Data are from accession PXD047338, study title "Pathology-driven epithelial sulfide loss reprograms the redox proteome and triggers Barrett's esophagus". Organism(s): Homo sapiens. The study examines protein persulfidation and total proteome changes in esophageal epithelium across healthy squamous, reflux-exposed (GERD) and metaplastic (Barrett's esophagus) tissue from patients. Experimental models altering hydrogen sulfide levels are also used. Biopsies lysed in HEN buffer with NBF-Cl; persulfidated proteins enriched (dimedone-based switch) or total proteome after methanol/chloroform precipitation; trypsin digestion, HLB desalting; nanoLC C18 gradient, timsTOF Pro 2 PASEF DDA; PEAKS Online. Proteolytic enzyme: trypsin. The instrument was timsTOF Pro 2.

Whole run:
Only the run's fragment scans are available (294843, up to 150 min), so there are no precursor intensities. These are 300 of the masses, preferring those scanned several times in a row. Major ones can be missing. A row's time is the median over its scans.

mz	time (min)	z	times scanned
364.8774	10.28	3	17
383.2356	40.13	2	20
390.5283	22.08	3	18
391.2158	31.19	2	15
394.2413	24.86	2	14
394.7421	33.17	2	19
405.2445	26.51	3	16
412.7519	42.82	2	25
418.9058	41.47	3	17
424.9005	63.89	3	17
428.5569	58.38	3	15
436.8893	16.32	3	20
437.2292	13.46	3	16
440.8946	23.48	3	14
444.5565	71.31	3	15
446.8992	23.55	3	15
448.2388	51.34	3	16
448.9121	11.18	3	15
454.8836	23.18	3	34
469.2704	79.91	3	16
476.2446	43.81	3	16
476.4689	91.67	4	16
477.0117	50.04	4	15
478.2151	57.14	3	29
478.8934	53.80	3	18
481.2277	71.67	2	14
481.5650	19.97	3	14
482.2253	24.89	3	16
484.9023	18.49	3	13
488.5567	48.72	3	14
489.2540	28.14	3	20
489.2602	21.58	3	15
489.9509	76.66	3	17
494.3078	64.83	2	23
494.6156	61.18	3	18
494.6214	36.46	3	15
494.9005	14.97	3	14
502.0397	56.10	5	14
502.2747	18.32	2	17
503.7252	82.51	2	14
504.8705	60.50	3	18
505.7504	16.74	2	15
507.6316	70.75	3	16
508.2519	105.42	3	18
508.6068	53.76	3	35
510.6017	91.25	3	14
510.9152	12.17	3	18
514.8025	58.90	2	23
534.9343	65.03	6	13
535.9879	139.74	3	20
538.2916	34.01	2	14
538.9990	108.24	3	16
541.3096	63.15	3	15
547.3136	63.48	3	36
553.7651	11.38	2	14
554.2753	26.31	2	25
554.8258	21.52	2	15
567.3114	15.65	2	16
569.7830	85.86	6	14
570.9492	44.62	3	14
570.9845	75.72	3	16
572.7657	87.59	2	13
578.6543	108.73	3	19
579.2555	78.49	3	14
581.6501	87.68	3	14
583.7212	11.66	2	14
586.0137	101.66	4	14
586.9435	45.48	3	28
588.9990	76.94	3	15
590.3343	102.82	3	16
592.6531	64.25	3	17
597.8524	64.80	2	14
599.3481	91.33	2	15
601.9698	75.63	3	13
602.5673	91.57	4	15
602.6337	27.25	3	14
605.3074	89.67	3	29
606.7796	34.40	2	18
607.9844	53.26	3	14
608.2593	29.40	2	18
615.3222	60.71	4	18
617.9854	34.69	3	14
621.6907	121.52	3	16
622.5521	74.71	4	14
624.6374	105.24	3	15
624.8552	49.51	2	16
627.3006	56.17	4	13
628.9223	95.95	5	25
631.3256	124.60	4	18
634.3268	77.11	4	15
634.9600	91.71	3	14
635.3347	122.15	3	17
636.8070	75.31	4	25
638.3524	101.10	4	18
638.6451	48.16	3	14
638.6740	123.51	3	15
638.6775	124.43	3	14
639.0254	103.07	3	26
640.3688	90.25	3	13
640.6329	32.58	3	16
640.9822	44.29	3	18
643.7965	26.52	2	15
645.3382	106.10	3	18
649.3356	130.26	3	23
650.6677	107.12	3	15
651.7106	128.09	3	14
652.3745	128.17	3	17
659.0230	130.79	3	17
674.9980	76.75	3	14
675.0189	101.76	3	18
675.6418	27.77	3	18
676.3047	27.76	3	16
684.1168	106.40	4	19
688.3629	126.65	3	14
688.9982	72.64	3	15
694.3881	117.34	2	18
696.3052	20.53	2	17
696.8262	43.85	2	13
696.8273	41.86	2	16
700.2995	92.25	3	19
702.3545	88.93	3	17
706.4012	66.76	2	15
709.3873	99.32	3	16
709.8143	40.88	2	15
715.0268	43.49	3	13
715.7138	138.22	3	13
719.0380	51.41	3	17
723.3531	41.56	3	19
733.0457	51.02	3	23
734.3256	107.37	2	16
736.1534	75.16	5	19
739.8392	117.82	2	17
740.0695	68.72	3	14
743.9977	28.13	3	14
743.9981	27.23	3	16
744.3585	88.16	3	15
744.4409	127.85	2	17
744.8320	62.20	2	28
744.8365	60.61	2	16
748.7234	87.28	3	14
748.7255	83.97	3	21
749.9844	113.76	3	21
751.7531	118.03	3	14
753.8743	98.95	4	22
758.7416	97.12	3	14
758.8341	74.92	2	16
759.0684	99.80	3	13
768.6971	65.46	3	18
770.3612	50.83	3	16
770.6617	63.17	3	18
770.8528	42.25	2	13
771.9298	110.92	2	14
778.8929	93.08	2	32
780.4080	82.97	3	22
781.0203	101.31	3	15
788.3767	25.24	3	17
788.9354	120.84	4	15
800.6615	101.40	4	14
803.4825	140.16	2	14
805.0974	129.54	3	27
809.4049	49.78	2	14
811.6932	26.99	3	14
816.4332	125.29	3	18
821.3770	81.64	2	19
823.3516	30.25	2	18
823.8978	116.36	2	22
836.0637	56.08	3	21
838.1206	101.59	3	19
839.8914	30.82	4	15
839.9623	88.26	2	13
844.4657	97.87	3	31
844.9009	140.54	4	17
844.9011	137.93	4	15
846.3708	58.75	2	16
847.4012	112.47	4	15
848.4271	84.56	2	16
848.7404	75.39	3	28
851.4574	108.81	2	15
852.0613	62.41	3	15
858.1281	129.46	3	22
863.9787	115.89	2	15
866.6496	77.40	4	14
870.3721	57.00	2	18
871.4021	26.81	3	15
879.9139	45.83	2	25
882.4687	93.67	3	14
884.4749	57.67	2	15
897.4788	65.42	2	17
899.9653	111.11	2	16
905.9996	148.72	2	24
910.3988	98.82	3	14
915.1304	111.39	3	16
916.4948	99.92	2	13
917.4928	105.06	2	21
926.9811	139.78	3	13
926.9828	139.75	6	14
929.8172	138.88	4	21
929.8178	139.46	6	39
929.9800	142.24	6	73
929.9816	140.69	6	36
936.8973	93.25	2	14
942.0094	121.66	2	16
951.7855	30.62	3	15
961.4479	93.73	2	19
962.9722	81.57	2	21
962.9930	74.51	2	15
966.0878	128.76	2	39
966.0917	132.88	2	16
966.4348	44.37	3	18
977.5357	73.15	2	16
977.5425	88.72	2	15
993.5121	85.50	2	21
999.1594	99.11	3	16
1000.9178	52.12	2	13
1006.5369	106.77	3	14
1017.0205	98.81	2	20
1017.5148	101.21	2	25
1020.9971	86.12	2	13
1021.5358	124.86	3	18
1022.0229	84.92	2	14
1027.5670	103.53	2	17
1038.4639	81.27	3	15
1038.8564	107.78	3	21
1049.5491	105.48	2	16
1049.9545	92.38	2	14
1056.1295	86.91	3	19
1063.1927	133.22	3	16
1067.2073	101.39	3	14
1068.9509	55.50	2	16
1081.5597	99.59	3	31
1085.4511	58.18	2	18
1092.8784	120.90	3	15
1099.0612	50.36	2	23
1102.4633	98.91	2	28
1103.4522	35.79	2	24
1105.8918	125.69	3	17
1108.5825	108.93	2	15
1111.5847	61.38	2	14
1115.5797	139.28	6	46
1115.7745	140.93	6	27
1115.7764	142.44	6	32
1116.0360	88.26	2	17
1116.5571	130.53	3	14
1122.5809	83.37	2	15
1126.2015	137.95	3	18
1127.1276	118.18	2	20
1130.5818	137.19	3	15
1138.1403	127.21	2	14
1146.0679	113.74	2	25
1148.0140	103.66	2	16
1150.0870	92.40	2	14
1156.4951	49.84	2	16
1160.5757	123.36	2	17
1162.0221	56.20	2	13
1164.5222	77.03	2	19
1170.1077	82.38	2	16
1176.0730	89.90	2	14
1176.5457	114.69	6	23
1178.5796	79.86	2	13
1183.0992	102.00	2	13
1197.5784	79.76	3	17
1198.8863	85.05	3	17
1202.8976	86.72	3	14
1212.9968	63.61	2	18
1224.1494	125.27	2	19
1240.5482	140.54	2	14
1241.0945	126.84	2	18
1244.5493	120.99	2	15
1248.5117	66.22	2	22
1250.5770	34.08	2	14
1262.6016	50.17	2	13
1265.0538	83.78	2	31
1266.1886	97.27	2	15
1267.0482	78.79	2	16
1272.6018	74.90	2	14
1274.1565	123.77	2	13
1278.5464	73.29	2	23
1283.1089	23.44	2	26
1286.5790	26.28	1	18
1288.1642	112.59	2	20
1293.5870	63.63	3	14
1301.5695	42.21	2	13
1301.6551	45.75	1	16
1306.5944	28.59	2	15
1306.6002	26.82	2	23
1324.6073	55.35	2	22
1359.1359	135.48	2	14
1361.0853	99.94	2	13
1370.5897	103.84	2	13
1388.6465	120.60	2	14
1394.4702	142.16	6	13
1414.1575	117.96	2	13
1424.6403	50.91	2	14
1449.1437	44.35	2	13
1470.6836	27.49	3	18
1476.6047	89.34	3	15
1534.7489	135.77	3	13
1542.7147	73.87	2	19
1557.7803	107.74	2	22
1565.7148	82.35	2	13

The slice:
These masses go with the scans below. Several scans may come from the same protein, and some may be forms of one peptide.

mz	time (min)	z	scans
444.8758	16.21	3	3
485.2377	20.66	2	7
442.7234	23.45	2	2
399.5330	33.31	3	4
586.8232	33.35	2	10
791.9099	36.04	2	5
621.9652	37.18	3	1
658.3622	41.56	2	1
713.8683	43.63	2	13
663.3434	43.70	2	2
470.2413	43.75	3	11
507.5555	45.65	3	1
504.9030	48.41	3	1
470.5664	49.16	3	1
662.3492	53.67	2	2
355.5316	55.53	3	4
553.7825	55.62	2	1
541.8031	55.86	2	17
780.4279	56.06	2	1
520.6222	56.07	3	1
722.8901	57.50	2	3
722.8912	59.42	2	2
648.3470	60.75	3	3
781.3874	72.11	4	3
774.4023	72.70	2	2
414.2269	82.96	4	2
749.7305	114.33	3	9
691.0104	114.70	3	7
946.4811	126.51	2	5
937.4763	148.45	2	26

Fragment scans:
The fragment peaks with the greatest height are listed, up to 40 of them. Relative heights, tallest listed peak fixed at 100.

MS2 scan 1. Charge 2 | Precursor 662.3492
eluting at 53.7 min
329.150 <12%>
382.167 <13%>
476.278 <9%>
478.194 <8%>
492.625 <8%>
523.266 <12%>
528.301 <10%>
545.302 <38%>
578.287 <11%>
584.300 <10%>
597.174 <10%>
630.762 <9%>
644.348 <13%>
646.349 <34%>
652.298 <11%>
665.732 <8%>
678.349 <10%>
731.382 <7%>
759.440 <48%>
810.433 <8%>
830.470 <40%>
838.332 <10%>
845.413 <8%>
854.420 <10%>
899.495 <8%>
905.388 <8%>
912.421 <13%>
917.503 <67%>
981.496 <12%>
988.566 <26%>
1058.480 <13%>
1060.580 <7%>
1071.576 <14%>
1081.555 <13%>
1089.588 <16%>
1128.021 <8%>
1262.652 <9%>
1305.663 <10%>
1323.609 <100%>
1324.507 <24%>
Peptide: FSTASAITPSVSR
P(correct): 0.99
From: Keratin, type II cytoskeletal 5 (KRT5, P13647) (or a close relative), a common contaminant
Identified fragments: 545.30 is y5 | 646.35 is y6 | 678.35 is b7 | 759.44 is y7 | 830.47 is y8 | 899.50 is y9-H2O | 917.50 is y9 | 1071.58 is y11-H2O | 1089.59 is y11

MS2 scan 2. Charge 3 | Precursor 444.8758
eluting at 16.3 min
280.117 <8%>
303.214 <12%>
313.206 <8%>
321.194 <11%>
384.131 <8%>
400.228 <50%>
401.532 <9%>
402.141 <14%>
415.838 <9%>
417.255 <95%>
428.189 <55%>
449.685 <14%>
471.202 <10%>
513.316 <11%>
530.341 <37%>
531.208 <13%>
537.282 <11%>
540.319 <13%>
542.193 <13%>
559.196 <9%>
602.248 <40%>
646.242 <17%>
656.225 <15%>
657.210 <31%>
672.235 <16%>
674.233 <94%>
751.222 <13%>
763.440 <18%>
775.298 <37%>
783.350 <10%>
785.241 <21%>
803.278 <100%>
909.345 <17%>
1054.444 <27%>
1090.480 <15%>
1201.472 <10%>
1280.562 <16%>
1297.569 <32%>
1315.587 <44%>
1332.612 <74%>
Peptide: NKYEDEINKR with an aluminium ion in place of three protons (+23.958 Da) (unlocalised)
P(correct): 0.90
From: Keratin, type II cytoskeletal 5 (KRT5, P13647) (or a close relative), a common contaminant
Identified fragments: 303.21 is y2 | 321.19 is y5-H2O++ | 400.23 is y3-NH3 | 402.14 is b6++ | 417.26 is y3 | 449.69 is b7-H2O++ | 513.32 is y4-NH3 | 530.34 is y4 | 646.24 is a5 | 656.23 is b5-H2O | 657.21 is b5-NH3 | 674.23 is b5 | 803.28 is b6 | 1090.48 is y8 | 1332.61 is precursor

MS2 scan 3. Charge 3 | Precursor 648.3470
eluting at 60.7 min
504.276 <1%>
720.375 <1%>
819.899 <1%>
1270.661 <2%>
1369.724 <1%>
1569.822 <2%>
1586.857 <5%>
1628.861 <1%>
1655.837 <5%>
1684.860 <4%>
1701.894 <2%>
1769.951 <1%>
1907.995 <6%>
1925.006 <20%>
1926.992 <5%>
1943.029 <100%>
Peptide: QLDSIVGERGRLDSELR
P(correct): 0.90
From: Keratin, type II cytoskeletal 5 (KRT5, P13647) (or a close relative), a common contaminant
Identified fragments: 504.28 is y4 | 720.38 is b13++ | 819.90 is b15-NH3++ | 1270.66 is y11-NH3 | 1369.72 is y12-NH3 | 1569.82 is y14-NH3 | 1586.86 is y14 | 1655.84 is b15 | 1684.86 is y15-NH3 | 1701.89 is y15 | 1943.03 is precursor

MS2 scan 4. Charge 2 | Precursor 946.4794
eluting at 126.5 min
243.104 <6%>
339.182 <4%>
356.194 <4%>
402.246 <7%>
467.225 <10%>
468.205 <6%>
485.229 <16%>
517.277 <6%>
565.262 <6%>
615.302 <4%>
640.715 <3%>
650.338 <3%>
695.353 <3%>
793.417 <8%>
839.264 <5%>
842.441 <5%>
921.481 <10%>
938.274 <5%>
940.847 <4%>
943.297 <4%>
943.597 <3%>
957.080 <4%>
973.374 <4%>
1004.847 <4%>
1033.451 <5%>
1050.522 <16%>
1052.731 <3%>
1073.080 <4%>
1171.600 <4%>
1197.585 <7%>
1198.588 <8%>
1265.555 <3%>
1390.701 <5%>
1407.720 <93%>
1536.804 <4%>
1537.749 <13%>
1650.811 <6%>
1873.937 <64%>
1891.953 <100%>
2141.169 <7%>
Peptide: QNLEPLFEQYIN(+0.98)NLR
P(correct): 0.98
From: Keratin, type II cytoskeletal 5 (KRT5, P13647) (or a close relative), a common contaminant
Identified fragments: 243.10 is b2 | 356.19 is b3 | 402.25 is y3 | 467.23 is b4-H2O | 468.21 is b4-NH3 | 485.23 is b4 | 517.28 is y4 | 565.26 is b5-NH3 | 695.35 is y11-H2O++ | 793.42 is y6 | 842.44 is b7 | 921.48 is y7 | 1050.52 is y8 | 1197.59 is y9 | 1198.59 is y9 isotope | 1390.70 is y11-NH3 | 1407.72 is y11 | 1891.95 is precursor

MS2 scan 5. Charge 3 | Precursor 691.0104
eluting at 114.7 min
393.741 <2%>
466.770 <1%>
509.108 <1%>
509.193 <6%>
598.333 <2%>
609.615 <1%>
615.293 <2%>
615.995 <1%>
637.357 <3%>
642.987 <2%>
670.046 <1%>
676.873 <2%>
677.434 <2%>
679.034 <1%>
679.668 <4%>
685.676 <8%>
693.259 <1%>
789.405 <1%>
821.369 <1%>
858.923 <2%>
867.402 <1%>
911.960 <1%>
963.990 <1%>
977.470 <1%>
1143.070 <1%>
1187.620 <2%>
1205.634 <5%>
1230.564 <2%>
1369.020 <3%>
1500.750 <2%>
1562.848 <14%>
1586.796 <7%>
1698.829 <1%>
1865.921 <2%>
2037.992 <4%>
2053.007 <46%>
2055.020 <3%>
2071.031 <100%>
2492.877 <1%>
Peptide: QNLEPLFEQYINNLRR with an aluminium ion in place of three protons (+23.958 Da) (unlocalised)
P(correct): 0.40
From: Keratin, type II cytoskeletal 5 (KRT5, P13647) (or a close relative), a common contaminant, if the peptide is right
Identified fragments: 509.19 is b4 | 1187.62 is y9-H2O | 1205.63 is y9 | 1562.85 is y12 | 1698.83 is y13-NH3 | 2071.03 is precursor

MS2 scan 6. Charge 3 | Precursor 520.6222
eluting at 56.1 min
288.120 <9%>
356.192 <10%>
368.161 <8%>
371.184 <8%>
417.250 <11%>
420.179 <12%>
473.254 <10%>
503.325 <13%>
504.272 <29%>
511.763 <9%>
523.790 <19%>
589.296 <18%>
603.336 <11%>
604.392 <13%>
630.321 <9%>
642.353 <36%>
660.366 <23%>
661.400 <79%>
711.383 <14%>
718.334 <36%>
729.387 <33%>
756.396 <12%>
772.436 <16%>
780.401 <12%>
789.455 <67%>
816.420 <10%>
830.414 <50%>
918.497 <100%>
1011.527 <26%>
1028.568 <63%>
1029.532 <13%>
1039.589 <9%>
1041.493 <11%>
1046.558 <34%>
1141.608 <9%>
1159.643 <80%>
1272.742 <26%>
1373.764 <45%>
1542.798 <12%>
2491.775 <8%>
Peptide: WTLLQEQGTKTVR
P(correct): 0.99
From: Keratin, type II cytoskeletal 5 (KRT5, P13647) (or a close relative), a common contaminant
Identified fragments: 503.33 is y4 | 523.79 is y9++ | 642.35 is b5 | 661.40 is y6 | 772.44 is y7-NH3 | 789.46 is y7 | 918.50 is y8 | 1028.57 is y9-H2O | 1029.53 is y9-NH3 | 1046.56 is y9 | 1159.64 is y10 | 1272.74 is y11 | 1373.76 is y12

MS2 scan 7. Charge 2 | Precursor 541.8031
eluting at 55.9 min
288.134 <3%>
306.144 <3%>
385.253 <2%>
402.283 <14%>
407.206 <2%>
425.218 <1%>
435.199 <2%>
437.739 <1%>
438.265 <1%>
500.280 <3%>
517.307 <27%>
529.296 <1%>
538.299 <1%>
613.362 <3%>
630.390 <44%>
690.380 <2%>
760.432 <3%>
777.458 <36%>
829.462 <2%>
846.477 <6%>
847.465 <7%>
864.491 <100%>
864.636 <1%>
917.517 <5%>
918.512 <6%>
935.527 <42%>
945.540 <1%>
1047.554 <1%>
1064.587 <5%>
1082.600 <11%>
Peptide: FASFIDKVR
P(correct): 0.99
From: Keratin, type II cytoskeletal 5 (KRT5, P13647) (or a close relative), a common contaminant
Identified fragments: 288.13 is b3-H2O | 306.14 is b3 | 385.25 is y3-NH3 | 402.28 is y3 | 435.20 is b4-H2O | 500.28 is y4-NH3 | 517.31 is y4 | 613.36 is y5-NH3 | 630.39 is y5 | 760.43 is y6-NH3 | 777.46 is y6 | 846.48 is y7-H2O | 847.47 is y7-NH3 | 864.49 is y7 | 917.52 is y8-H2O | 935.53 is y8 | 1082.60 is precursor

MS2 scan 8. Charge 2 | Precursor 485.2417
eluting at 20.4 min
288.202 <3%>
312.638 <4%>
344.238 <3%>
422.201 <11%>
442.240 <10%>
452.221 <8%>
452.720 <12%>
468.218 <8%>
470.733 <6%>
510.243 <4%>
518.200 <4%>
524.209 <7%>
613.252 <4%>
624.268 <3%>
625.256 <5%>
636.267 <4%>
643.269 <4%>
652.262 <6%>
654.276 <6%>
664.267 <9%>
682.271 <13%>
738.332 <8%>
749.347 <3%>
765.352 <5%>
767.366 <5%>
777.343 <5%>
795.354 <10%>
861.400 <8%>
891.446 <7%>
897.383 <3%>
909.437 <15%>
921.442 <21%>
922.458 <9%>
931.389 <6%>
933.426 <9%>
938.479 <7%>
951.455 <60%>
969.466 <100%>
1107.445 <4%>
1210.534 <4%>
Peptide: GRLDSELR and an aluminium ion in place of three protons (+23.958 Da), position not fixed by the fragments
P(correct): 0.90
From: Keratin, type II cytoskeletal 5 (KRT5, P13647) (or a close relative), a common contaminant
Identified fragments: 288.20 is y2 | 442.24 is b4 | 625.26 is y5-H2O | 654.28 is a6 | 664.27 is b6-H2O | 682.27 is b6 | 738.33 is y6-H2O | 777.34 is b7-H2O | 795.35 is b7 | 969.47 is precursor

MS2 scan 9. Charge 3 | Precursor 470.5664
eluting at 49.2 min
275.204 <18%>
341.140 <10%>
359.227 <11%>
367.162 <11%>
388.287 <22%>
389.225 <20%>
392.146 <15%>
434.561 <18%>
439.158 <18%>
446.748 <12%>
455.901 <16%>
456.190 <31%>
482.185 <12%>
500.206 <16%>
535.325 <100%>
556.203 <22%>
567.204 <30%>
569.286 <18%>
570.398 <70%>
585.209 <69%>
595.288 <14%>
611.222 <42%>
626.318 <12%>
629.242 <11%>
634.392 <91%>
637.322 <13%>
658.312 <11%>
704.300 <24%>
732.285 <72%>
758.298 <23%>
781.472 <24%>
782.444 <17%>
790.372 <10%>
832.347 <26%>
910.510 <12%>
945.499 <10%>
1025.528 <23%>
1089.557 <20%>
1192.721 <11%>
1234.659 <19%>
Peptide: TTAEN(-17.03)EFVM(+15.99)LKK
P(correct): 0.70
From: Keratin, type II cytoskeletal 5 (KRT5, P13647) (or a close relative), a common contaminant, if the peptide is right
Identified fragments: 275.20 is y2 | 388.29 is y3 | 446.75 is y7-H2O++ | 482.19 is b5-H2O | 500.21 is b5 | 535.33 is y4 | 570.40 is y5-CH4SO | 595.29 is y10-H2O++ | 611.22 is b6-H2O | 629.24 is b6 | 634.39 is y5 | 758.30 is b7-H2O | 781.47 is y6 | 910.51 is y7

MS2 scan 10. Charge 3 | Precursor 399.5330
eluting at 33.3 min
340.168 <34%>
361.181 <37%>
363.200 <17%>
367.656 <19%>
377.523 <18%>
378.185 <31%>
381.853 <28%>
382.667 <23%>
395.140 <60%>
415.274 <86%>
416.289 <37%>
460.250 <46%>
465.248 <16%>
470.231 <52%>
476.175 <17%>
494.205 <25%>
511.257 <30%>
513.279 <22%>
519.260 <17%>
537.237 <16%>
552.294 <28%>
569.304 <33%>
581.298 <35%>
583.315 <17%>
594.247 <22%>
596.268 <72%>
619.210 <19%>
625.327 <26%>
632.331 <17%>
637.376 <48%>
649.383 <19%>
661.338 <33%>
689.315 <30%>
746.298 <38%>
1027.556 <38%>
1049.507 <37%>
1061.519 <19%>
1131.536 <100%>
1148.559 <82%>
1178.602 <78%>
Peptide: RQLDSIVGER, carrying an aluminium ion in place of three protons (+23.958 Da) at an undetermined site
P(correct): 0.40
From: Keratin, type II cytoskeletal 5 (KRT5, P13647) (or a close relative), a common contaminant, if the peptide is right
Identified fragments: 361.18 is y3 | 460.25 is y4 | 537.24 is b4

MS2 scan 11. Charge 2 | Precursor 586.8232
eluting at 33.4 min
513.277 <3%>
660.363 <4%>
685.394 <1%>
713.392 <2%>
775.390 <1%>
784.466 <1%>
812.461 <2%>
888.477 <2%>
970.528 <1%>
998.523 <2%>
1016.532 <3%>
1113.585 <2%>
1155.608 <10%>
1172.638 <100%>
Peptide: RQLDSIVGER
P(correct): 0.90
From: Keratin, type II cytoskeletal 5 (KRT5, P13647) (or a close relative), a common contaminant
Identified fragments: 513.28 is b4 | 660.36 is y6 | 685.39 is a6 | 713.39 is b6 | 775.39 is y7 | 784.47 is a7 | 812.46 is b7 | 888.48 is y8 | 970.53 is a9 | 998.52 is b9 | 1016.53 is y9 | 1172.64 is precursor

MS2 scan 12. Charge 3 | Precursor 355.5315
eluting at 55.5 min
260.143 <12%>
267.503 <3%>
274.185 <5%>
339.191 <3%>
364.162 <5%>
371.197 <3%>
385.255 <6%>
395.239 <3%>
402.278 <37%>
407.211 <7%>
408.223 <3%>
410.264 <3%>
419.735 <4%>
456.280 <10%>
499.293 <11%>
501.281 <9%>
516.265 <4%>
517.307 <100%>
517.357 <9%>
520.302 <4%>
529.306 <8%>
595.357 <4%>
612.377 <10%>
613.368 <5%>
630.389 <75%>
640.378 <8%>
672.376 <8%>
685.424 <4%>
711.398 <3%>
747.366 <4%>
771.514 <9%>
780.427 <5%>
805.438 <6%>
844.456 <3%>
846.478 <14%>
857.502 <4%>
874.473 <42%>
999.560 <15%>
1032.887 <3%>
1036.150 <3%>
Relative to scan 7, the neutral mass is about 18.02 Da lighter. Recurring here: scan 7's y3, y4 and y5. Moved by the same mass: scan 7's y7 to 846.48.
Peptide: FAS(-18.01)FIDKVR
P(correct): 0.90
From: Keratin, type II cytoskeletal 5 (KRT5, P13647) (or a close relative), a common contaminant
Identified fragments: 274.19 is y2 | 385.26 is y3-NH3 | 402.28 is y3 | 456.28 is int. IDKV | 499.29 is y4-H2O | 517.31 is y4 | 612.38 is y5-H2O | 613.37 is y5-NH3 | 630.39 is y5 | 846.48 is y7

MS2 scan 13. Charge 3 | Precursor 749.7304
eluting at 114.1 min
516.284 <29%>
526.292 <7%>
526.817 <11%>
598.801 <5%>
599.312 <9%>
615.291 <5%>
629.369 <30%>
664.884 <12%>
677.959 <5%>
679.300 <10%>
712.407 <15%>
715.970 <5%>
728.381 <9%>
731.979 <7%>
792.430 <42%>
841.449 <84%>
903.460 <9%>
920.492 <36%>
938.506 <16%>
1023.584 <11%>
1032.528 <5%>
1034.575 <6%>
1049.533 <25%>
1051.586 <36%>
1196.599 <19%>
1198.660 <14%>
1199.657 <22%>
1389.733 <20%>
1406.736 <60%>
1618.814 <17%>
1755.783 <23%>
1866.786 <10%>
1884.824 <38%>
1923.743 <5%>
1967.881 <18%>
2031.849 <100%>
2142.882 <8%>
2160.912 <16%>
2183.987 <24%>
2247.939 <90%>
Peptide: TVRQNLEPLFEQYINNLR
P(correct): 0.99
From: Keratin, type II cytoskeletal 5 (KRT5, P13647) (or a close relative), a common contaminant
Identified fragments: 516.28 is y4 | 526.29 is b9++ | 598.80 is y9++ | 629.37 is y5 | 712.41 is b6 | 728.38 is b12++ | 792.43 is y6 | 841.45 is b7 | 903.46 is y7-NH3 | 920.49 is y7 | 938.51 is b8 | 1023.58 is a9 | 1049.53 is y8 | 1051.59 is b9 | 1196.60 is y9 | 1198.66 is b10 | 1406.74 is y11 | 1618.81 is b13

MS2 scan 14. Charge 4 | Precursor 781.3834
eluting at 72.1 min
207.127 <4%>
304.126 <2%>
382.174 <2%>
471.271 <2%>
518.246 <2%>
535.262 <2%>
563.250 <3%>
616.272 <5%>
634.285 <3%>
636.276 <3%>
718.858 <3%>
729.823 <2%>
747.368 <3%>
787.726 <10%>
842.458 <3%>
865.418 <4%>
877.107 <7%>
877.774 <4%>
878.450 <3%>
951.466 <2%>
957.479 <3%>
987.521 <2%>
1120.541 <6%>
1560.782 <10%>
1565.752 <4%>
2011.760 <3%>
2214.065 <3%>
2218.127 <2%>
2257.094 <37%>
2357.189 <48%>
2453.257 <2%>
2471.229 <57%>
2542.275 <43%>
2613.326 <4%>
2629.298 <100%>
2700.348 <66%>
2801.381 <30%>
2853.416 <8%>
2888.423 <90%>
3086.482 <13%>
Peptide: SFSTASAITPSVSRTSFTSVSRSGGGGGGGFGR
P(correct): 0.60
From: Keratin, type II cytoskeletal 5 (KRT5, P13647) (or a close relative), a common contaminant, if the peptide is right
Identified fragments: 304.13 is b3-H2O | 563.25 is b6-H2O | 634.29 is b7-H2O | 747.37 is b8-H2O | 877.11 is y28+++ | 1120.54 is y24-NH3++ | 2257.09 is y24 | 2471.23 is y26 | 2542.28 is y27 | 2629.30 is y28 | 2700.35 is y29 | 2801.38 is y30 | 2888.42 is y31

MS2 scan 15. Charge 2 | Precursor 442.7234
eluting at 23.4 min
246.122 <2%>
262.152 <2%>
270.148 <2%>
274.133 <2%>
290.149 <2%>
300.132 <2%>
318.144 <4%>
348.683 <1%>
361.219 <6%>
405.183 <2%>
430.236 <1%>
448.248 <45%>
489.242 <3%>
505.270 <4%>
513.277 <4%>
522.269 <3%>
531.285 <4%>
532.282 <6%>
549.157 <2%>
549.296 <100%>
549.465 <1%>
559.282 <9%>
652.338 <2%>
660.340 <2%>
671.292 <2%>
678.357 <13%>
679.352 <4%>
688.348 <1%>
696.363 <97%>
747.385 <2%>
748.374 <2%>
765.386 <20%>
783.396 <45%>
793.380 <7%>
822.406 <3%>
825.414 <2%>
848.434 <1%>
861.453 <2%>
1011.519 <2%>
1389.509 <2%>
Peptide: TSFTSVSR
P(correct): 0.99
From: Keratin, type II cytoskeletal 5 (KRT5, P13647) (or a close relative), a common contaminant
Identified fragments: 262.15 is y2 | 318.14 is b3-H2O | 348.68 is y6++ | 361.22 is y3 | 430.24 is y4-H2O | 448.25 is y4 | 531.29 is y5-H2O | 549.30 is y5 | 678.36 is y6-H2O | 696.36 is y6 | 765.39 is y7-H2O | 783.40 is y7

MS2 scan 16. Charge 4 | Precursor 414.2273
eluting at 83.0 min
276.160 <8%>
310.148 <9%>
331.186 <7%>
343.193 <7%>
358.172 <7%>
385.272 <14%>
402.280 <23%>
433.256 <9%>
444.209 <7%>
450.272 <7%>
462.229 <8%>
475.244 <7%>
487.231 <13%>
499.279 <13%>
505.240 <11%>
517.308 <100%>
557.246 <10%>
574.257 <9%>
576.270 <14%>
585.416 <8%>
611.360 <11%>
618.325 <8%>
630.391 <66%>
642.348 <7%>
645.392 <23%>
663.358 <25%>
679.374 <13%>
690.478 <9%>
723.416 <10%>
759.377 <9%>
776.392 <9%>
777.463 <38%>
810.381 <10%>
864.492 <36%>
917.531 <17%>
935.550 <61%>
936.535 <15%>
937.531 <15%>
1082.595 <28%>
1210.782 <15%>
Compared with scan 7, this peptide measures about 571.29 Da heavier. The peaks in common include that scan's y3, y4, y5, y6 and y7.
Peptide: TLNN(+0.98)KFASFIDKVR
P(correct): 0.75
Could also be: TLN(+0.98)NKFASFIDKVR, 0.20
From: Keratin, type II cytoskeletal 5 (KRT5, P13647) (or a close relative), a common contaminant
Identified fragments for the leading candidate: 358.17 is int. NN(+0.98)K | 402.28 is y3 | 444.21 is b4 | 505.24 is int. NN(+0.98)KF | 517.31 is y4 | 630.39 is y5 | 663.36 is y11++ | 777.46 is y6 | 864.49 is y7 | 1082.60 is y9

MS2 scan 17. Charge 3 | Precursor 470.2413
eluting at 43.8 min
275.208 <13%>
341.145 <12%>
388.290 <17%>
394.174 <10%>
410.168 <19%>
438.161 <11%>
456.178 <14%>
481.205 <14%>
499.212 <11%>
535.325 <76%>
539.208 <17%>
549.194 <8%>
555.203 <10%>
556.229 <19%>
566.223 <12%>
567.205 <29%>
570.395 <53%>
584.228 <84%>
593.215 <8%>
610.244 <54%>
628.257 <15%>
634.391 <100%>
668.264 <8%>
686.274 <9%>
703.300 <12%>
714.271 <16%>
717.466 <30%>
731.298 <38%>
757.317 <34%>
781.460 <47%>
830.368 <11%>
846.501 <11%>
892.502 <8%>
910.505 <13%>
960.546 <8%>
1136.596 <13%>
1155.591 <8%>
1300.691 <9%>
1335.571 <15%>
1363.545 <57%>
Peptide: T(-18.01)TAENEFVM(+15.99)LKK
P(correct): 0.35
Could also be: TT(-18.01)AENEFVM(+15.99)LKK, 0.35; TTAE(-18.01)NEFVM(+15.99)LKK, 0.20
From: Keratin, type II cytoskeletal 5 (KRT5, P13647) (or a close relative), a common contaminant
Identified fragments for the leading candidate: 275.21 is y2 | 388.29 is y3 | 481.21 is b5-H2O | 499.21 is b5 | 535.33 is y4 | 570.40 is y5-CH4SO | 610.24 is b6-H2O | 628.26 is b6 | 634.39 is y5 | 717.47 is y6-CH4SO | 757.32 is b7-H2O | 781.46 is y6 | 846.50 is y7-CH4SO | 892.50 is y7-H2O | 910.51 is y7 | 960.55 is y8-CH4SO

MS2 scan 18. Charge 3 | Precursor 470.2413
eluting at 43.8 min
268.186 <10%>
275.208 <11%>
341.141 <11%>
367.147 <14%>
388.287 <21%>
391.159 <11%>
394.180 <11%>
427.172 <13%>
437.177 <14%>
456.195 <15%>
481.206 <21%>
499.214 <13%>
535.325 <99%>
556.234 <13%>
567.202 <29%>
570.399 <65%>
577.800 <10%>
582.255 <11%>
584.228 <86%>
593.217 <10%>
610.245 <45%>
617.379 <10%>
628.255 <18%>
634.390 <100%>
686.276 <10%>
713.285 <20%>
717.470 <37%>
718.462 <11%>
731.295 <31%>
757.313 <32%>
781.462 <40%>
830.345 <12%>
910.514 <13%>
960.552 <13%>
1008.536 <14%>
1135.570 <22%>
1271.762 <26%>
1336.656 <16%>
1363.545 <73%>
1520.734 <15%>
Peptide: T(-18.01)TAENEFVM(+15.99)LKK
P(correct): 0.35
Could also be: TT(-18.01)AENEFVM(+15.99)LKK, 0.35; TTAE(-18.01)NEFVM(+15.99)LKK, 0.20
From: Keratin, type II cytoskeletal 5 (KRT5, P13647) (or a close relative), a common contaminant
Identified fragments for the leading candidate: 275.21 is y2 | 388.29 is y3 | 391.16 is int. NEF | 394.18 is int. FVM(+15.99) | 481.21 is b5-H2O | 499.21 is b5 | 535.33 is y4 | 570.40 is y5-CH4SO | 610.25 is b6-H2O | 617.38 is y5-NH3 | 628.26 is b6 | 634.39 is y5 | 757.31 is b7-H2O | 781.46 is y6 | 910.51 is y7 | 960.55 is y8-CH4SO | 1135.57 is y9-H2O

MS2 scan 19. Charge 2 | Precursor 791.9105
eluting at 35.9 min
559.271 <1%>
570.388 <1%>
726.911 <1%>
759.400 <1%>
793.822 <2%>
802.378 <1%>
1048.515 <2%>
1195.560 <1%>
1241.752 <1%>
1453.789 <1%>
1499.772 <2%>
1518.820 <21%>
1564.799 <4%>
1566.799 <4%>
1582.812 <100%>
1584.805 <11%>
Peptide: RTTAENEFVM(+15.99)LKK
P(correct): 0.90
From: Keratin, type II cytoskeletal 5 (KRT5, P13647) (or a close relative), a common contaminant
Identified fragments: 802.38 is b7 | 1048.52 is b9 | 1195.56 is b10

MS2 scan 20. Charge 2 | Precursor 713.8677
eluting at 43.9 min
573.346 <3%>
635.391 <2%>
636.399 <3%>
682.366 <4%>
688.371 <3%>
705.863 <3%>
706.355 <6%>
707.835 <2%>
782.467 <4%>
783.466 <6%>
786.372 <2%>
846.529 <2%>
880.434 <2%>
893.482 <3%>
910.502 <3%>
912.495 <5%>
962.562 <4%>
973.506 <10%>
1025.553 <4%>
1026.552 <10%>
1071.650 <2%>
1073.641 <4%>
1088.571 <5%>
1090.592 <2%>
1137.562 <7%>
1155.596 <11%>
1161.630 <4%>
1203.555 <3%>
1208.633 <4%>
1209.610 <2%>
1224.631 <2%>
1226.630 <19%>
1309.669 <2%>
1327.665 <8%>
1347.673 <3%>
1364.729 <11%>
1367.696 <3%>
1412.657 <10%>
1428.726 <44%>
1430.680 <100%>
Peptide: TTAENEFVM(+15.99)LKK
P(correct): 0.60
From: Keratin, type II cytoskeletal 5 (KRT5, P13647) (or a close relative), a common contaminant, if the peptide is right
Identified fragments: 893.48 is y7-NH3 | 910.50 is y7 | 1224.63 is y10

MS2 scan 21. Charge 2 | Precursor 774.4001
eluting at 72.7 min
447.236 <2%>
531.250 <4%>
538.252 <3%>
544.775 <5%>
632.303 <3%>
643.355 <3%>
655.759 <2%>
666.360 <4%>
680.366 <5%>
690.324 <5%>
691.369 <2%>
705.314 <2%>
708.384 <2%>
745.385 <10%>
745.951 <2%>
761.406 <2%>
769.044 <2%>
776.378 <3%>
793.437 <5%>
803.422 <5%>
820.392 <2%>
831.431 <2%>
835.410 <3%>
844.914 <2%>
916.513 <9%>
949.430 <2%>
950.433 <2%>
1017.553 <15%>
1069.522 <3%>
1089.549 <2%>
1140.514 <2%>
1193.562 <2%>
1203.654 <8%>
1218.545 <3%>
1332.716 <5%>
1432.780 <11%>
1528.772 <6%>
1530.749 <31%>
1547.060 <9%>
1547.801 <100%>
Peptide: DTKWTLLQEQGTK
P(correct): 0.99
From: Keratin, type II cytoskeletal 5 (KRT5, P13647) (or a close relative), a common contaminant
Identified fragments: 531.25 is b4 | 632.30 is b5 | 666.36 is y11++ | 708.38 is y12-NH3++ | 745.39 is b6 | 803.42 is y7 | 916.51 is y8 | 1017.55 is y9 | 1203.65 is y10 | 1432.78 is y12 | 1547.80 is precursor

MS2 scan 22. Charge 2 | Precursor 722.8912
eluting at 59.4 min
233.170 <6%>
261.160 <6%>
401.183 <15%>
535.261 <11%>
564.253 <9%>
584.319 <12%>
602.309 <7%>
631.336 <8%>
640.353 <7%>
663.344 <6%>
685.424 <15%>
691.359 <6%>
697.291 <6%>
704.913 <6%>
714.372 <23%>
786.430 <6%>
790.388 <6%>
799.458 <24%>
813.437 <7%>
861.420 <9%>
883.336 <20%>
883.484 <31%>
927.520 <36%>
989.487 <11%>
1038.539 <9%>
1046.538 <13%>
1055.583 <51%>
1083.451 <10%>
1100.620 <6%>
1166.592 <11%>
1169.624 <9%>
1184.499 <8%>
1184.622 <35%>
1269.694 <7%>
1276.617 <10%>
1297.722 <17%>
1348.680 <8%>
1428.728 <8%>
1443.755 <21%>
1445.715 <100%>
Peptide: FLEQQNKVLDT(-18.01)K
P(correct): 0.20
Could also be: FLEQQNKVLD(-18.01)TK, 0.10
From: Keratin, type II cytoskeletal 5 (KRT5, P13647) (or a close relative), a common contaminant, if the peptide is right
Identified fragments for the leading candidate: 261.16 is b2 | 640.35 is y11-H2O++ | 685.42 is y6 | 714.37 is precursor-NH3++ | 799.46 is y7 | 927.52 is y8 | 1038.54 is y9-NH3 | 1055.58 is y9 | 1100.62 is b9 | 1184.62 is y10 | 1297.72 is y11

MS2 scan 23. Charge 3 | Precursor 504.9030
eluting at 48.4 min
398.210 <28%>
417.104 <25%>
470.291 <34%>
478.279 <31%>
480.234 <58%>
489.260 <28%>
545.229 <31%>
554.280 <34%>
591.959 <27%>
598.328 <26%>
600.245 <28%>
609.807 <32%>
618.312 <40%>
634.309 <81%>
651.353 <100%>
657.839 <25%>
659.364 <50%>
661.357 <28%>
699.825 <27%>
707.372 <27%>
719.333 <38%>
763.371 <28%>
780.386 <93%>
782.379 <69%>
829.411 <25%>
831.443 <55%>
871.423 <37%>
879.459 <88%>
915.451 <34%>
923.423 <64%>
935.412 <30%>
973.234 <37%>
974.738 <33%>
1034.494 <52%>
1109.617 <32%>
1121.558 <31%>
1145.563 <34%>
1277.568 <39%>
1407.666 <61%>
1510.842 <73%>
Peptide: NM(+31.99)QDLVEDFKNK
P(correct): 0.80
From: Keratin, type II cytoskeletal 5 (KRT5, P13647) (or a close relative), a common contaminant, if the peptide is right
Identified fragments: 554.28 is y9++ | 609.81 is y10-NH3++ | 618.31 is y10++ | 634.31 is y5-NH3 | 651.35 is y5 | 699.83 is y11++ | 763.37 is y6-NH3 | 780.39 is y6 | 879.46 is y7

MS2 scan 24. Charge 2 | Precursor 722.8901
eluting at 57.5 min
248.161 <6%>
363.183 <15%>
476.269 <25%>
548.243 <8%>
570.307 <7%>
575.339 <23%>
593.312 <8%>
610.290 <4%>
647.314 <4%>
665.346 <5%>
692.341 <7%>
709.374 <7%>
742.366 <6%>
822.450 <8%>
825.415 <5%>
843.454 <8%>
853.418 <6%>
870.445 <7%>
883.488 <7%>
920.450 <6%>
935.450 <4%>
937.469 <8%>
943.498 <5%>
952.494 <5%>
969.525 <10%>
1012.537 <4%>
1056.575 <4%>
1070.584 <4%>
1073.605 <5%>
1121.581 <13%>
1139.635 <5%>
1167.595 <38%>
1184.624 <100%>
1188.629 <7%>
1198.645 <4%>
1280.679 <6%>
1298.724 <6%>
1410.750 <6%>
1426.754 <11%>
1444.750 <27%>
Peptide: FLE(-18.01)QQNKVLDTK
P(correct): 0.90
From: Keratin, type II cytoskeletal 5 (KRT5, P13647) (or a close relative), a common contaminant
Identified fragments: 248.16 is y2 | 363.18 is y3 | 476.27 is y4 | 575.34 is y5 | 610.29 is b5-H2O | 742.37 is b6 | 853.42 is b7-NH3 | 870.45 is b7 | 952.49 is b8-NH3 | 969.53 is b8 | 1056.58 is y9-NH3 | 1073.61 is y9 | 1167.60 is y10-NH3 | 1184.62 is y10 | 1280.68 is b11-H2O

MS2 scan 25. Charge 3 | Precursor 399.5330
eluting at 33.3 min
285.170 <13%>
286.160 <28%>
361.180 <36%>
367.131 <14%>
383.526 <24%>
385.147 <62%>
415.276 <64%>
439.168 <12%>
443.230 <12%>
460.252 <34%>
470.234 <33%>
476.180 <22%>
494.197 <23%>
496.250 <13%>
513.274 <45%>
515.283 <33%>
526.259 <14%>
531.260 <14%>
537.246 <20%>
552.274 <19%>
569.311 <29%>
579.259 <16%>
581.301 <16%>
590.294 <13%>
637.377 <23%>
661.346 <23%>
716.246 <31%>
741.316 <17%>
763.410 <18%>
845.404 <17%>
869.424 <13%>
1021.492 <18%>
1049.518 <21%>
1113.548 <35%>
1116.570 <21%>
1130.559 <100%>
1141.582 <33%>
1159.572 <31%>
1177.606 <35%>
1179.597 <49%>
Peptide: RQLDSIVGER plus an aluminium ion in place of three protons (+23.958 Da), site not determined
P(correct): 0.35
From: Keratin, type II cytoskeletal 5 (KRT5, P13647) (or a close relative), a common contaminant, if the peptide is right
Identified fragments: 285.17 is b2 | 361.18 is y3 | 443.23 is y4-NH3 | 460.25 is y4 | 537.25 is b4

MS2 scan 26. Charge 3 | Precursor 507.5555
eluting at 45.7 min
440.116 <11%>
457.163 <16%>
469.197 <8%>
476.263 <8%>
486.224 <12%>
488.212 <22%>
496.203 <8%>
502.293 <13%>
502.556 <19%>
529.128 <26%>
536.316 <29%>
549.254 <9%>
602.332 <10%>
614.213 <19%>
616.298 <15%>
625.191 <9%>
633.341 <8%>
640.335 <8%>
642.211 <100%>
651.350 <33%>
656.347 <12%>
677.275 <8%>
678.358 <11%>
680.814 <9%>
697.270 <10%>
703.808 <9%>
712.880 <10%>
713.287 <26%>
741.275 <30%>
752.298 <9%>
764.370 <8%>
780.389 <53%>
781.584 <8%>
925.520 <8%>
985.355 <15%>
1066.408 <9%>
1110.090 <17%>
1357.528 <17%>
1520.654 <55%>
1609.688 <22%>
Peptide: NM(+15.99)QDLVEDFKNK with an aluminium ion in place of three protons (+23.958 Da); the site is not settled
P(correct): 0.90
From: Keratin, type II cytoskeletal 5 (KRT5, P13647) (or a close relative), a common contaminant
Identified fragments: 486.22 is precursor-CH4SO+++ | 529.13 is b4 | 536.32 is y4 | 614.21 is a5 | 625.19 is b5-NH3 | 633.34 is y5-H2O | 642.21 is b5 | 651.35 is y5 | 703.81 is y11++ | 713.29 is a6 | 741.28 is b6 | 780.39 is y6 | 985.36 is b8 | 1357.53 is b11-NH3 | 1520.65 is precursor

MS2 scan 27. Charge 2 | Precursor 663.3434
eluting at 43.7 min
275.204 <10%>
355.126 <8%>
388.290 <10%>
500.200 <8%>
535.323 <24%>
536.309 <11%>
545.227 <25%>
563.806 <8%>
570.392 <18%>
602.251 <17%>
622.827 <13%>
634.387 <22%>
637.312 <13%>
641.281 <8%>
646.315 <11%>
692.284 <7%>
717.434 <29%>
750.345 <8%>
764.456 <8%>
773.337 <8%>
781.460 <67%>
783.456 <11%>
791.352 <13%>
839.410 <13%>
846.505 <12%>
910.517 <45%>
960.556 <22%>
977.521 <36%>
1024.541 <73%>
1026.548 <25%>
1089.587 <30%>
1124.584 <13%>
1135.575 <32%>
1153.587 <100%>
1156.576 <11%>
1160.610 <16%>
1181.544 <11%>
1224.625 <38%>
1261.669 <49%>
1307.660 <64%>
Peptide: TAENEFVM(+15.99)LKK
P(correct): 0.99
From: Keratin, type II cytoskeletal 5 (KRT5, P13647) (or a close relative), a common contaminant
Identified fragments: 275.20 is y2 | 388.29 is y3 | 535.32 is y4 | 570.39 is y5-CH4SO | 634.39 is y5 | 692.28 is b6 | 773.34 is b7-H2O | 781.46 is y6 | 791.35 is b7 | 846.51 is y7-CH4SO | 1024.54 is y8 | 1089.59 is y9-CH4SO | 1135.58 is y9-H2O | 1153.59 is y9 | 1224.63 is y10

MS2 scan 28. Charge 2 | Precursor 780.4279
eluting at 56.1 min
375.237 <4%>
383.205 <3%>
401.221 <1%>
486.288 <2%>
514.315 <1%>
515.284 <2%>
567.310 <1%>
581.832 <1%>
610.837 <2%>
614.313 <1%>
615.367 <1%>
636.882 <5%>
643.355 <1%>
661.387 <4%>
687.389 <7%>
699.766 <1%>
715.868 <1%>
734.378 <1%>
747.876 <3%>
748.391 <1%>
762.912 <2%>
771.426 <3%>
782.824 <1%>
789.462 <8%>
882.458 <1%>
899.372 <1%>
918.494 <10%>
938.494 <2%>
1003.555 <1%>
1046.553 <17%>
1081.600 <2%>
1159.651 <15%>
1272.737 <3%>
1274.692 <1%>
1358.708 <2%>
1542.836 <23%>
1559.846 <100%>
The same neutral mass as scan 6, in a different charge state and at about the same time. Recurring here: scan 6's y7, y8, y9, y10 and y11.
Peptide: WTLLQEQGTKTVR
P(correct): 0.99
From: Keratin, type II cytoskeletal 5 (KRT5, P13647) (or a close relative), a common contaminant
Identified fragments: 375.24 is y3 | 383.21 is b3-H2O | 401.22 is b3 | 636.88 is y11++ | 687.39 is y12++ | 771.43 is precursor-H2O++ | 789.46 is y7 | 918.49 is y8 | 938.49 is b8-H2O | 1046.55 is y9 | 1159.65 is y10 | 1272.74 is y11

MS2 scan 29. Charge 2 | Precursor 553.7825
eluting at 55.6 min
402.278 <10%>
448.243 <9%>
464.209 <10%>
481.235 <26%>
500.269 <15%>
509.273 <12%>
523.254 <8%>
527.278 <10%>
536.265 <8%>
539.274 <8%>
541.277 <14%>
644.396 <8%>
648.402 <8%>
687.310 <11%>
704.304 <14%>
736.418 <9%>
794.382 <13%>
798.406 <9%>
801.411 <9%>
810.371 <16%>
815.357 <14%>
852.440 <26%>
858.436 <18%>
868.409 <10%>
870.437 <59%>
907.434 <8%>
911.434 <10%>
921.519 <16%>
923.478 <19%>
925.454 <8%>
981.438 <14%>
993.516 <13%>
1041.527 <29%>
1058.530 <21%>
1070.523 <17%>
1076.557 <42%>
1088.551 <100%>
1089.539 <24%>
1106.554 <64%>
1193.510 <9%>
Peptide: FASFIDKVR plus an aluminium ion in place of three protons (+23.958 Da), site not determined
P(correct): 0.40
From: Keratin, type II cytoskeletal 5 (KRT5, P13647) (or a close relative), a common contaminant, if the peptide is right
Identified fragments: 402.28 is y3 | 523.25 is y4-H2O | 541.28 is y4 | 801.41 is y6 | 815.36 is b7-H2O | 870.44 is y7-H2O | 1106.55 is precursor

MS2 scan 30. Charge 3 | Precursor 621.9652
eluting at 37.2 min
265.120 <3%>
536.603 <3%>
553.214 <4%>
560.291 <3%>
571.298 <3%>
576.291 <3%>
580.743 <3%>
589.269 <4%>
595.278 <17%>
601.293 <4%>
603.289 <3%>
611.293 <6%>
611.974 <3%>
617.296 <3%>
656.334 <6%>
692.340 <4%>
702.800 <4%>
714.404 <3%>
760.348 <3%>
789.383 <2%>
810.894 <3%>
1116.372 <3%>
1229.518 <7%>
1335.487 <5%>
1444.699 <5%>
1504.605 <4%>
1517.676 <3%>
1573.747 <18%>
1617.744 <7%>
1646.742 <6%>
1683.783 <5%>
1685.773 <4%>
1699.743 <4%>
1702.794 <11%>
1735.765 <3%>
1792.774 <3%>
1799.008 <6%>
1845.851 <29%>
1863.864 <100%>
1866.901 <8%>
Peptide: KDVDAAYM(+15.99)NKVELEAK, carrying an aluminium ion in place of three protons (+23.958 Da) at an undetermined site
P(correct): 0.40
From: Keratin, type II cytoskeletal 5 (KRT5, P13647) (or a close relative), a common contaminant, if the peptide is right
Identified fragments: 553.21 is b5 | 571.30 is y5-H2O | 656.33 is y11++ | 702.80 is b12++ | 1517.68 is b13 | 1646.74 is b14 | 1699.74 is b15-H2O | 1735.77 is y15 | 1863.86 is precursor

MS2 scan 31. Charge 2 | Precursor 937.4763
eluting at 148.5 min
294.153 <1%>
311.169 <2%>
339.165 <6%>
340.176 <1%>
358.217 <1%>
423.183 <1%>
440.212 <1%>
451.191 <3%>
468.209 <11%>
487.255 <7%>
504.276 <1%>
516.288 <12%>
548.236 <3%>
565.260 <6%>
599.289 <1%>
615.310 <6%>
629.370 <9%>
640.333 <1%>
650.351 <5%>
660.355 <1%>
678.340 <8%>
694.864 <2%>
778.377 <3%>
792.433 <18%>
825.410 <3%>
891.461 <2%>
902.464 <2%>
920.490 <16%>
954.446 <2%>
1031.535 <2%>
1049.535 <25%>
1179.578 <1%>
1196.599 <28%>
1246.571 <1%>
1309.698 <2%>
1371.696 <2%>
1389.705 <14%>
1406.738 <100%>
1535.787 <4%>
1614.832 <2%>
Relative to scan 13, this peptide measures about 373.23 Da lighter. The peaks in common include that scan's y4, y5, y6, y7, y8, y9 and y11. Moved by the same mass: that scan's b7 to 468.21 (b4 here), b9 to 678.34 (b6 here), b10 to 825.41 (b7 here).
Peptide: (-17.03)-QNLEPLFEQYINNLR
P(correct): 0.99
From: Keratin, type II cytoskeletal 5 (KRT5, P13647) (or a close relative), a common contaminant
Identified fragments: 311.17 is a3 | 339.17 is b3 | 440.21 is a4 | 468.21 is b4 | 487.26 is int. EPLF | 516.29 is y4 | 548.24 is b5-NH3 | 565.26 is b5 | 615.31 is int. PLFEQ | 629.37 is y5 | 650.35 is a6 | 678.34 is b6 | 694.86 is y11-H2O++ | 778.38 is int. PLFEQY | 792.43 is y6 | 825.41 is b7 | 920.49 is y7 | 954.45 is b8 | 1049.54 is y8 | 1179.58 is y9-NH3 | 1196.60 is y9 | 1309.70 is y10 | 1389.71 is y11-NH3 | 1406.74 is y11 | 1535.79 is y12

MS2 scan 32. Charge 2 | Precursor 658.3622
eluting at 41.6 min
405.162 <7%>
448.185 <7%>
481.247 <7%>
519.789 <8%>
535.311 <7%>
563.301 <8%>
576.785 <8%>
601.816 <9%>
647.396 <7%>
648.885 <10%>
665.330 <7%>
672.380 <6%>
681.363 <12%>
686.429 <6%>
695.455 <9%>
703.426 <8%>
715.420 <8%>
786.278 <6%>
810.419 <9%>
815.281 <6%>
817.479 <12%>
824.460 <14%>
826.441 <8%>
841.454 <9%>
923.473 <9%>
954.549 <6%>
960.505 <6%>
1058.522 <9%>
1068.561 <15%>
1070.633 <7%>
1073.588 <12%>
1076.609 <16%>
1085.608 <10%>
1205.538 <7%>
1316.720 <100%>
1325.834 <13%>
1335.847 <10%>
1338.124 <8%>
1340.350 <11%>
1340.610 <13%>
Peptide: LEQQNKVLDTK
P(correct): 0.85
From: Keratin, type II cytoskeletal 5 (KRT5, P13647) (or a close relative), a common contaminant
Identified fragments: 481.25 is b4-H2O | 576.79 is b10-NH3++ | 601.82 is y10++ | 703.43 is y6 | 817.48 is y7 | 1068.56 is b9 | 1073.59 is y9

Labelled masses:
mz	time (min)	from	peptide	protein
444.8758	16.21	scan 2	NKYEDEINKR, carrying an aluminium ion in place of three protons (+23.958 Da) at an undetermined site	KRT5 (or a close relative), a contaminant
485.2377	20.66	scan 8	GRLDSELR + an aluminium ion in place of three protons (+23.958 Da) (site open)	KRT5 (or a close relative), a contaminant
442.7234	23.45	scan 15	TSFTSVSR	KRT5 (or a close relative), a contaminant
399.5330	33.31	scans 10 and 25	RQLDSIVGER plus an aluminium ion in place of three protons (+23.958 Da), site not determined (only a guess)	KRT5 (or a close relative), a contaminant, if the peptide is right
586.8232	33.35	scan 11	RQLDSIVGER	KRT5 (or a close relative), a contaminant
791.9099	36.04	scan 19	RTTAENEFVM(+15.99)LKK	KRT5 (or a close relative), a contaminant
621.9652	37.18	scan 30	KDVDAAYM(+15.99)NKVELEAK plus an aluminium ion in place of three protons (+23.958 Da), site not determined (only a guess)	KRT5 (or a close relative), a contaminant, if the peptide is right
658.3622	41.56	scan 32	LEQQNKVLDTK	KRT5 (or a close relative), a contaminant
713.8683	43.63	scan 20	TTAENEFVM(+15.99)LKK (uncertain)	KRT5 (or a close relative), a contaminant, if the peptide is right
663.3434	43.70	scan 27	TAENEFVM(+15.99)LKK	KRT5 (or a close relative), a contaminant
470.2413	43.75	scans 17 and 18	T(-18.01)TAENEFVM(+15.99)LKK (site uncertain)	KRT5 (or a close relative), a contaminant
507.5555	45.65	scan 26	NM(+15.99)QDLVEDFKNK + an aluminium ion in place of three protons (+23.958 Da) (site open)	KRT5 (or a close relative), a contaminant
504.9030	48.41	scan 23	NM(+31.99)QDLVEDFKNK (uncertain)	KRT5 (or a close relative), a contaminant, if the peptide is right
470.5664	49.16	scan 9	TTAEN(-17.03)EFVM(+15.99)LKK (uncertain)	KRT5 (or a close relative), a contaminant, if the peptide is right
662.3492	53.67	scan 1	FSTASAITPSVSR	KRT5 (or a close relative), a contaminant
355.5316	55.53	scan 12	FAS(-18.01)FIDKVR	KRT5 (or a close relative), a contaminant
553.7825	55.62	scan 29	FASFIDKVR + an aluminium ion in place of three protons (+23.958 Da) (site open) (only a guess)	KRT5 (or a close relative), a contaminant, if the peptide is right
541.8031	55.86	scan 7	FASFIDKVR	KRT5 (or a close relative), a contaminant
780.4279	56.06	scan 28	WTLLQEQGTKTVR	KRT5 (or a close relative), a contaminant
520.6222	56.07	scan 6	WTLLQEQGTKTVR	KRT5 (or a close relative), a contaminant
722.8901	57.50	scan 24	FLE(-18.01)QQNKVLDTK	KRT5 (or a close relative), a contaminant
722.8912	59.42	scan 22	FLEQQNKVLDT(-18.01)K (only a guess)	KRT5 (or a close relative), a contaminant, if the peptide is right
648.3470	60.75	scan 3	QLDSIVGERGRLDSELR	KRT5 (or a close relative), a contaminant
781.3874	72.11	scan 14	SFSTASAITPSVSRTSFTSVSRSGGGGGGGFGR (uncertain)	KRT5 (or a close relative), a contaminant, if the peptide is right
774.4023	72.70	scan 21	DTKWTLLQEQGTK	KRT5 (or a close relative), a contaminant
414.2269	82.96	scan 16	TLNN(+0.98)KFASFIDKVR (site uncertain)	KRT5 (or a close relative), a contaminant
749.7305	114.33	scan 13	TVRQNLEPLFEQYINNLR	KRT5 (or a close relative), a contaminant
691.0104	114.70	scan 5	QNLEPLFEQYINNLRR with an aluminium ion in place of three protons (+23.958 Da) (unlocalised) (only a guess)	KRT5 (or a close relative), a contaminant, if the peptide is right
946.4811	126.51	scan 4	QNLEPLFEQYIN(+0.98)NLR	KRT5 (or a close relative), a contaminant
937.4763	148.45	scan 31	(-17.03)-QNLEPLFEQYINNLR	KRT5 (or a close relative), a contaminant

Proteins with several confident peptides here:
- Scans 1, 2, 3, 4, 6, 7, 8, 11, 12, 13, 15, 16, 17, 18, 19, 21, 24, 26, 27, 28, 31 and 32: 18 peptides of Keratin, type II cytoskeletal 5 (KRT5, P13647), a common contaminant. These scans cover residues 17-37 and 174-277 of its 590 residues. 12 of the peptides could also come from a close relative. Scans 5, 9, 10, 14, 20, 22, 23, 25, 29 and 30 may belong here too.